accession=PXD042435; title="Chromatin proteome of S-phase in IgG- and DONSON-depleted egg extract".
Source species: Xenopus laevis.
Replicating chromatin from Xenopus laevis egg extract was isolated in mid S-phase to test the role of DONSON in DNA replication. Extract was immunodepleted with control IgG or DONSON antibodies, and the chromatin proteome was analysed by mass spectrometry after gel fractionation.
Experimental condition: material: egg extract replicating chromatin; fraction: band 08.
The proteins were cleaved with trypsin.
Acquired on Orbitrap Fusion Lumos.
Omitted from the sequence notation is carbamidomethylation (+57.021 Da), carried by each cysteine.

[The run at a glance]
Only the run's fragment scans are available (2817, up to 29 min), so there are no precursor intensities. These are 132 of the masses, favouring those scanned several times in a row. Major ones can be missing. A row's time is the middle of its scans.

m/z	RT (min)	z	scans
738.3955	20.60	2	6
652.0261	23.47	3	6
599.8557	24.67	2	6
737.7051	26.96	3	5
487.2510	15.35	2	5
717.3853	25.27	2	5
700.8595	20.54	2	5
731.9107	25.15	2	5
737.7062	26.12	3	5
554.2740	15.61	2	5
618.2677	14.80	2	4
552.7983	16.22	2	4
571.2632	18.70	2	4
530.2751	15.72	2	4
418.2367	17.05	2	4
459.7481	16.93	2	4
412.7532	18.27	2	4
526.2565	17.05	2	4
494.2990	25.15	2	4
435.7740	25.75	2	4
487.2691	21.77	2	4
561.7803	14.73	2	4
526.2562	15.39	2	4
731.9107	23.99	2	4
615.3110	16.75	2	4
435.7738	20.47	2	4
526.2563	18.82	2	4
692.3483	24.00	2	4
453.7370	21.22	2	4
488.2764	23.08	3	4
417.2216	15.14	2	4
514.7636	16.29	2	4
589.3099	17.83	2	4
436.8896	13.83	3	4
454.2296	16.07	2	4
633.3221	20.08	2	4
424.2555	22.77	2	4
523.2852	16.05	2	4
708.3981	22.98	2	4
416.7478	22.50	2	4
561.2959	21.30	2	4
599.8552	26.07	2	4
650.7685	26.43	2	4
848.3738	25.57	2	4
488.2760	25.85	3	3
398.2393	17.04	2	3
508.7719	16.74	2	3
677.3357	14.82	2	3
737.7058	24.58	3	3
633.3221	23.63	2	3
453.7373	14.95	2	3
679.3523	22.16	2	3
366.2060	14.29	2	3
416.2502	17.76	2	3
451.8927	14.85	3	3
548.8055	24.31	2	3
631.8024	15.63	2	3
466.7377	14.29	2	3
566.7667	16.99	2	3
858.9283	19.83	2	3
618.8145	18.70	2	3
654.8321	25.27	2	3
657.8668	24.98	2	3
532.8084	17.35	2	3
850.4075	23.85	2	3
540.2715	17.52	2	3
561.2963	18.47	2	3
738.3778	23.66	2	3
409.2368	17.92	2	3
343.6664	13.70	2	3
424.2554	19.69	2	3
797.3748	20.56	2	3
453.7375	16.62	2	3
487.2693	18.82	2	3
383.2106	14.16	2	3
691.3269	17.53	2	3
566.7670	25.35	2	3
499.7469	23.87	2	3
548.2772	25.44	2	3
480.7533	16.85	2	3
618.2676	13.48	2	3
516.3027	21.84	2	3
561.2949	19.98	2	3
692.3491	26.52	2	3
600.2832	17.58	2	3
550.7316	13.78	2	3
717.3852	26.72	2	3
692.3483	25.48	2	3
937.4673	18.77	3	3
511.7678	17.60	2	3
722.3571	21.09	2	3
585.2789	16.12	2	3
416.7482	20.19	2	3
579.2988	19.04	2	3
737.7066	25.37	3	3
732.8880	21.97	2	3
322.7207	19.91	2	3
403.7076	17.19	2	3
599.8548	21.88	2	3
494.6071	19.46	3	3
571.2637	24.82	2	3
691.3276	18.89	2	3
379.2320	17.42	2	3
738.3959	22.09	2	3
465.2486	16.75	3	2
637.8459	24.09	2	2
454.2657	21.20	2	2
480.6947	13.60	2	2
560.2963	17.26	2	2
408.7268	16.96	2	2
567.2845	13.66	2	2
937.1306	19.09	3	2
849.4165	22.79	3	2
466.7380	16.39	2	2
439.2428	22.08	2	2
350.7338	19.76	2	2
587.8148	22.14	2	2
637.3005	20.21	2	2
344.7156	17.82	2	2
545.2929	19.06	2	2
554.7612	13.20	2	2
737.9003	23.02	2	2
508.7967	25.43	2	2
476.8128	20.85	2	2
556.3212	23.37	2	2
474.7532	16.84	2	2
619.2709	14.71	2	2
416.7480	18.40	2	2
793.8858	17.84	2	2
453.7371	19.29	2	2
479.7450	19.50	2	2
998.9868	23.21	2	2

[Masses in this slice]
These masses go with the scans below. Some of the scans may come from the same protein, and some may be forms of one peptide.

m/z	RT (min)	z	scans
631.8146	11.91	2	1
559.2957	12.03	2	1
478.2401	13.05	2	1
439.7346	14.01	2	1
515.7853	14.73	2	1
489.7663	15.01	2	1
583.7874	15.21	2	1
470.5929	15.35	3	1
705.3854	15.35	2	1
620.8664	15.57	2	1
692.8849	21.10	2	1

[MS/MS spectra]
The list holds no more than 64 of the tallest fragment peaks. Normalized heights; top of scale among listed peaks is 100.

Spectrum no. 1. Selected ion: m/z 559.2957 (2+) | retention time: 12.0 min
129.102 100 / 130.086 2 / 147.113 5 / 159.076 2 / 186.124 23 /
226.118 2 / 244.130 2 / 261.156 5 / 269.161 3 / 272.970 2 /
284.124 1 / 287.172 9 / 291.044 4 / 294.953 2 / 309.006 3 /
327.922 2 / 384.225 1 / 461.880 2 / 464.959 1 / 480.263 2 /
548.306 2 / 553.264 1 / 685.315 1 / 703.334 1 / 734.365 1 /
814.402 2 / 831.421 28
Candidates, best first: {"TGKPGESSLNK": "99%"}
Matched peaks: 129.102 -> y1-18; 130.086 -> y1-17; 147.113 -> y1; 159.076 -> b2; 244.130 -> y2-17; 261.156 -> y2; 269.161 -> b3-18; 284.124 -> internal-PGE; 287.172 -> b3; 384.225 -> b4; 480.263 -> y9^2+; 548.306 -> y5; 553.264 -> b6-17; 734.365 -> y7; 814.402 -> y8-17; 831.421 -> y8

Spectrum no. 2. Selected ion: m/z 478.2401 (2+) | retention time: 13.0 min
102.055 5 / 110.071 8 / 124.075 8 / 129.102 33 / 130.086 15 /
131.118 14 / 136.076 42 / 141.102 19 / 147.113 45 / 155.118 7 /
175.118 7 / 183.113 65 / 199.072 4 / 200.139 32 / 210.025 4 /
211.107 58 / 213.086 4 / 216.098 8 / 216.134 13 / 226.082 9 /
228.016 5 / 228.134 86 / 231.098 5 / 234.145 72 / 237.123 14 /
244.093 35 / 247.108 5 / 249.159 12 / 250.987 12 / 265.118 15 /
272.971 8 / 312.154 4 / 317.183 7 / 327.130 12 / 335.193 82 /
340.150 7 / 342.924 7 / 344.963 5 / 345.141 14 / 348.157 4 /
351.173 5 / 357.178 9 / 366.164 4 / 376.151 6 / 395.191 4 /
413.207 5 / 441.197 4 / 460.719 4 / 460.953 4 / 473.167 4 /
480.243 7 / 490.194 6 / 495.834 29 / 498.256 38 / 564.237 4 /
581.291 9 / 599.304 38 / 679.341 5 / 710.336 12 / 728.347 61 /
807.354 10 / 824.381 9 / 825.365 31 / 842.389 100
Candidates, best first: {"INETYTSK": "99%"}
Matched peaks: 102.055 -> immonium E; 129.102 -> y1-18; 130.086 -> y1-17; 136.076 -> immonium Y; 147.113 -> y1; 200.139 -> a2; 211.107 -> b2-17; 213.086 -> internal-ET-18; 216.098 -> internal-NE-28; 216.134 -> y2-18; 226.082 -> internal-NE-18; 228.134 -> b2; 231.098 -> internal-ET; 234.145 -> y2; 237.123 -> internal-TY-28; 244.093 -> internal-NE; 247.108 -> internal-TY-18; 265.118 -> internal-TY; 317.183 -> y3-18; 327.130 -> internal-NET-18; 335.193 -> y3; 340.150 -> b3-17; 345.141 -> internal-NET; 348.157 -> internal-TYT-18; 357.178 -> b3; 366.164 -> internal-TYT; 441.197 -> b4-17; 480.243 -> y4-18; 498.256 -> y4; 581.291 -> y5-18; 599.304 -> y5; 710.336 -> y6-18; 728.347 -> y6; 824.381 -> y7-18; 825.365 -> y7-17; 842.389 -> y7

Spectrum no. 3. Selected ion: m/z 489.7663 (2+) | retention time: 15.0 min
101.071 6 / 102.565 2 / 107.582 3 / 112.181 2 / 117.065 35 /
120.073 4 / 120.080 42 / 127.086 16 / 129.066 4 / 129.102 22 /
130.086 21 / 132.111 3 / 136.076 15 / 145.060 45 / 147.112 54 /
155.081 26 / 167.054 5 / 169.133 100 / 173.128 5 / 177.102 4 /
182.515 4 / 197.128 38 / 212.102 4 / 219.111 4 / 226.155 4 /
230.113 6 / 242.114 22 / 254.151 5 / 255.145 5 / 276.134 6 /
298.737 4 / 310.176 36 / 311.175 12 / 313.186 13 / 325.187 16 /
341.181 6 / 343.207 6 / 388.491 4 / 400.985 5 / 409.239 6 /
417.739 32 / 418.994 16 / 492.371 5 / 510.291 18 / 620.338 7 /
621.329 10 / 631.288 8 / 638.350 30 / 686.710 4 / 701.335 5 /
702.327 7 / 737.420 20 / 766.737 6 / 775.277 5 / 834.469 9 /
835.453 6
Candidates, best first: {"SGPVQTVYK": "99%"}
Matched peaks: 101.071 -> immonium Q; 117.065 -> a2; 127.086 -> internal-GP-28; 129.102 -> y1-18; 130.086 -> y1-17; 136.076 -> immonium Y; 145.060 -> b2; 147.112 -> y1; 155.081 -> internal-GP; 169.133 -> internal-PV-28; 197.128 -> internal-PV; 212.102 -> internal-QT-18; 230.113 -> internal-QT; 242.114 -> b3; 254.151 -> internal-GPV; 310.176 -> y2; 313.186 -> a4; 325.187 -> internal-PVQ; 341.181 -> b4; 409.239 -> y3; 417.739 -> y7^2+; 510.291 -> y4; 620.338 -> y5-18; 621.329 -> y5-17; 638.350 -> y5; 737.420 -> y6; 834.469 -> y7

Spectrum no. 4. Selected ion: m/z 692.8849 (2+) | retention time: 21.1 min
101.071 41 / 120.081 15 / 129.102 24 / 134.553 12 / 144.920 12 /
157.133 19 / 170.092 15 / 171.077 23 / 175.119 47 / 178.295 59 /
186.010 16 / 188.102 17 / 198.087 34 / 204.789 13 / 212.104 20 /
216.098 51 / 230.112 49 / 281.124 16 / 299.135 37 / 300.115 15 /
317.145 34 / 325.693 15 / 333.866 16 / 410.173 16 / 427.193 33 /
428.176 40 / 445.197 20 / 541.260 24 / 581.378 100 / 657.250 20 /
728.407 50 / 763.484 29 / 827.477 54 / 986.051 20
Candidates, best first: {"QSTQIVM(+15.99)PPLVR": "99%"}
Matched peaks: 101.071 -> a1; 175.119 -> y1; 188.102 -> a2; 198.087 -> b2-18; 212.104 -> internal-TQ-18; 216.098 -> b2; 230.112 -> internal-TQ; 299.135 -> b3-18; 300.115 -> b3-17; 317.145 -> b3; 427.193 -> b4-18; 428.176 -> b4-17; 445.197 -> b4; 541.260 -> b5-17; 581.378 -> y5; 728.407 -> y6; 763.484 -> y7-64; 827.477 -> y7

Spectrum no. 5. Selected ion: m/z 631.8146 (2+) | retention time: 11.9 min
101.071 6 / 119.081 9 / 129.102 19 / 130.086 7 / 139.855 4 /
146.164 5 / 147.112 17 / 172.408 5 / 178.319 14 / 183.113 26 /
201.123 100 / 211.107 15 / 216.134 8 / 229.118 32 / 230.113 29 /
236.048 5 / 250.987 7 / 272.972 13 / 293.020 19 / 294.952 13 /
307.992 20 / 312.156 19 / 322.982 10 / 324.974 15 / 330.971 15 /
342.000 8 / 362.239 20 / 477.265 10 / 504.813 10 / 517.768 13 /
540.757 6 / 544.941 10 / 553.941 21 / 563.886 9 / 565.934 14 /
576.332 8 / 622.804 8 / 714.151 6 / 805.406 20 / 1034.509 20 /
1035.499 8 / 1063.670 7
Candidates, best first: {"EVTQNDVDSKK": "99%"}
Matched peaks: 101.071 -> immonium Q; 129.102 -> y1-18; 130.086 -> y1-17; 147.112 -> y1; 201.123 -> a2; 211.107 -> b2-18; 216.134 -> internal-SK; 229.118 -> b2; 230.113 -> internal-TQ; 312.156 -> b3-18; 362.239 -> y3; 477.265 -> y4; 576.332 -> y5; 622.804 -> precursor-18^2+; 805.406 -> y7; 1034.509 -> y9

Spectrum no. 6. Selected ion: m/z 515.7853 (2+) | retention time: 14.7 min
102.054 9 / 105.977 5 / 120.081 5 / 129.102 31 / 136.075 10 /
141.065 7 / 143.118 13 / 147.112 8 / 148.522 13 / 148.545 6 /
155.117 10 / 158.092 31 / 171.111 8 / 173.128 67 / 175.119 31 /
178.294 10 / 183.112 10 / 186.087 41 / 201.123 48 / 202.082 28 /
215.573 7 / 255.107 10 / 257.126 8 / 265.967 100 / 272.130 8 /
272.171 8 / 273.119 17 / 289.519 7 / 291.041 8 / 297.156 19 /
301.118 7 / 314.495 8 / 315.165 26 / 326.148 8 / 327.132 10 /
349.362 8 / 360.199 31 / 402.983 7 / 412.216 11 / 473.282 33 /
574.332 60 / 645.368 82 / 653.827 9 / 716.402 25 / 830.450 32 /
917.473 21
Candidates, best first: {"LSNAATLANR": "99%"}
Matched peaks: 158.092 -> y1-17; 173.128 -> a2; 175.119 -> y1; 183.112 -> b2-18; 186.087 -> internal-NA; 201.123 -> b2; 202.082 -> internal-SN; 255.107 -> internal-SNA-18; 257.126 -> internal-NAA; 272.130 -> y2-17; 273.119 -> internal-SNA; 297.156 -> b3-18; 315.165 -> b3; 360.199 -> y3; 473.282 -> y4; 574.332 -> y5; 645.368 -> y6; 716.402 -> y7; 830.450 -> y8; 917.473 -> y9

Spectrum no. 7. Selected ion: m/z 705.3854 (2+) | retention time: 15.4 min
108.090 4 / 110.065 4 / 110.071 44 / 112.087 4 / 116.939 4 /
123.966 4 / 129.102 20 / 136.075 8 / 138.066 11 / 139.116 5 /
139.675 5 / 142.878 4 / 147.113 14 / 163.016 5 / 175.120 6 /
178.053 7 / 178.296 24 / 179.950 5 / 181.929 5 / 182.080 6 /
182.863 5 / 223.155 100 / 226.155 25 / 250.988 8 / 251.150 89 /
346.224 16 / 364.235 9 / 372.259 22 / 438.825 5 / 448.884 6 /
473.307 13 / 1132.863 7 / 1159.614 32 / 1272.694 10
Candidates, best first: {"HIIEDSLETPKK": "99%"}
Matched peaks: 110.071 -> immonium H; 129.102 -> y1-18; 147.113 -> y1; 223.155 -> a2; 226.155 -> internal-PK; 251.150 -> b2; 346.224 -> b3-18; 364.235 -> b3; 372.259 -> y3; 473.307 -> y4; 1159.614 -> y10; 1272.694 -> y11

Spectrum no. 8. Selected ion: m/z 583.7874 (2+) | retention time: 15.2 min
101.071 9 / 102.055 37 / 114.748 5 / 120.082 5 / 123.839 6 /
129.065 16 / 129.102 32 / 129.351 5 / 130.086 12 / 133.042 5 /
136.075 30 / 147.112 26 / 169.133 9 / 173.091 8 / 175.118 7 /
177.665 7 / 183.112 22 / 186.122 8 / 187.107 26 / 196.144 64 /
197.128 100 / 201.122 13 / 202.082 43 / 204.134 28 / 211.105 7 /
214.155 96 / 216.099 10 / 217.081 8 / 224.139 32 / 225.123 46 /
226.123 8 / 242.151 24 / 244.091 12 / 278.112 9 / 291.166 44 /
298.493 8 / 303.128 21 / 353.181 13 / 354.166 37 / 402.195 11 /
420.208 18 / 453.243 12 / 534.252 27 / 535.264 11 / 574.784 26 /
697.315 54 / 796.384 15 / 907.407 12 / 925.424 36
Candidates, best first: {"QIEVYNESGK": "99%"}
Matched peaks: 101.071 -> a1; 102.055 -> immonium E; 129.102 -> y1-18; 130.086 -> y1-17; 136.075 -> immonium Y; 147.112 -> y1; 186.122 -> y2-18; 187.107 -> y2-17; 204.134 -> y2; 214.155 -> a2; 216.099 -> internal-NE-28; 217.081 -> internal-ES; 224.139 -> b2-18; 225.123 -> b2-17; 242.151 -> b2; 244.091 -> internal-NE; 278.112 -> internal-YN; 291.166 -> y3; 353.181 -> b3-18; 354.166 -> b3-17; 402.195 -> y4-18; 420.208 -> y4; 534.252 -> y5; 574.784 -> precursor-18^2+; 697.315 -> y6; 796.384 -> y7; 907.407 -> y8-18; 925.424 -> y8

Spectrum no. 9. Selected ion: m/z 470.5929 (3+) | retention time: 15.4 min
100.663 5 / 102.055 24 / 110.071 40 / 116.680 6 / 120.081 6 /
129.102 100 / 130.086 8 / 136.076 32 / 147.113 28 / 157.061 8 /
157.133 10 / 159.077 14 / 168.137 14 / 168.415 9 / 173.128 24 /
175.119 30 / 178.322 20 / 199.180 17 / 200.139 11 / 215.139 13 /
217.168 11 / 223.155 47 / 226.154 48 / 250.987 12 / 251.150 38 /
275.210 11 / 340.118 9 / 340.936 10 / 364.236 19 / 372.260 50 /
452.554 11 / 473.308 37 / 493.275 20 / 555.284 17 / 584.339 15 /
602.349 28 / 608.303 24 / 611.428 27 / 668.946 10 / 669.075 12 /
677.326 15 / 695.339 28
The same neutral mass as scan 7, in a different charge state and at about the same time. Recurring here: that scan's b2, b3, y1, y3 and y4.
Candidates, best first: {"HIIEDSLETPKK": "99%"}
Matched peaks: 102.055 -> immonium E; 110.071 -> immonium H; 129.102 -> y1-18; 130.086 -> y1-17; 147.113 -> y1; 223.155 -> a2; 226.154 -> internal-PK; 251.150 -> b2; 275.210 -> y2; 364.236 -> b3; 372.260 -> y3; 473.308 -> y4; 493.275 -> b4; 584.339 -> y5-18; 602.349 -> y5; 608.303 -> b5; 677.326 -> b6-18; 695.339 -> b6

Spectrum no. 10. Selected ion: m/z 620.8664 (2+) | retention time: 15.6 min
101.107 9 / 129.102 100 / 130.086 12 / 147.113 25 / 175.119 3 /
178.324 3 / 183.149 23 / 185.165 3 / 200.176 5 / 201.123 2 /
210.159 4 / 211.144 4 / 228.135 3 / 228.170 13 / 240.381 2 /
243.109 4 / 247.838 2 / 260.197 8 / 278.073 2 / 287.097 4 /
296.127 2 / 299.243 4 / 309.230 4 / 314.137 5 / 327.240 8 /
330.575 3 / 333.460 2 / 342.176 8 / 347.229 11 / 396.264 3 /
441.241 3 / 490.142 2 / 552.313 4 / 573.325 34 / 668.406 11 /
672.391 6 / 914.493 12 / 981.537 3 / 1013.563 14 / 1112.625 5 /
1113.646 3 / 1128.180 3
Candidates, best first: {"KVVNQVPESLK": "99%"}
Matched peaks: 101.107 -> a1; 129.102 -> y1-18; 130.086 -> y1-17; 147.113 -> y1; 200.176 -> a2; 201.123 -> internal-SL; 210.159 -> b2-18; 211.144 -> b2-17; 228.135 -> internal-QV; 228.170 -> b2; 243.109 -> internal-NQ; 260.197 -> y2; 299.243 -> a3; 309.230 -> b3-18; 314.137 -> internal-PES; 327.240 -> b3; 342.176 -> internal-VNQ; 347.229 -> y3; 552.313 -> b5-17; 573.325 -> y5; 668.406 -> b6; 672.391 -> y6; 914.493 -> y8; 981.537 -> b9; 1013.563 -> y9; 1112.625 -> y10

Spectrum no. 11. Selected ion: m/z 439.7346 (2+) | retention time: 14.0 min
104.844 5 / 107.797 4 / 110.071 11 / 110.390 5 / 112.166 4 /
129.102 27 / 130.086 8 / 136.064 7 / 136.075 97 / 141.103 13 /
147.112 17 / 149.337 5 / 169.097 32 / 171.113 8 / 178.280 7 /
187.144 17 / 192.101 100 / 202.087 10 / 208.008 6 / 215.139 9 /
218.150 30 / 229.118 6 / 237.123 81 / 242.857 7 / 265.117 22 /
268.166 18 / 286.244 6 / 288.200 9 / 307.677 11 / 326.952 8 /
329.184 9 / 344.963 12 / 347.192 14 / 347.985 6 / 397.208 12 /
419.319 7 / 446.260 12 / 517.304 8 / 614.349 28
Candidates, best first: {"YTPAVEAK": "99%"}
Matched peaks: 129.102 -> y1-18; 130.086 -> y1-17; 136.075 -> immonium Y; 141.103 -> internal-PA-28; 147.112 -> y1; 169.097 -> internal-PA; 171.113 -> internal-AV; 218.150 -> y2; 229.118 -> internal-VE; 237.123 -> a2; 265.117 -> b2; 268.166 -> internal-PAV; 307.677 -> y6^2+; 329.184 -> y3-18; 347.192 -> y3; 397.208 -> internal-PAVE; 446.260 -> y4; 614.349 -> y6

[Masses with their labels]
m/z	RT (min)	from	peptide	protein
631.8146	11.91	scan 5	EVTQNDVDSKK	gatad2a.S
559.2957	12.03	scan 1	TGKPGESSLNK	gatad2a.S
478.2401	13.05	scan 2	INETYTSK	tmpo.L
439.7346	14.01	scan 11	YTPAVEAK	a variant or close relative of tmpo.L
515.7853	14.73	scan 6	LSNAATLANR	a variant or close relative of gatad2a.S
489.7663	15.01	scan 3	SGPVQTVYK	tmpo.L
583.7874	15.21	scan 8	QIEVYNESGK	wdr76
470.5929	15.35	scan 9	HIIEDSLETPKK	tmpo.L
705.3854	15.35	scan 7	HIIEDSLETPKK	tmpo.L
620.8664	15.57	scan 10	KVVNQVPESLK	tmpo.L
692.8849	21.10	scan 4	QSTQIVM(+15.99)PPLVR	gatad2a.S

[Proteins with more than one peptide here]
- Scans 1, 4, 5 and 6: 4 peptides of Uncharacterized protein LOC100158394 isoform X1 (gatad2a.S, A0A8J0U284) or of its close relatives.
- Scans 2, 3, 7, 9, 10 and 11: 5 peptides of Lamina associated protein 2-beta isoform (tmpo.L, O73766) or of its close relatives.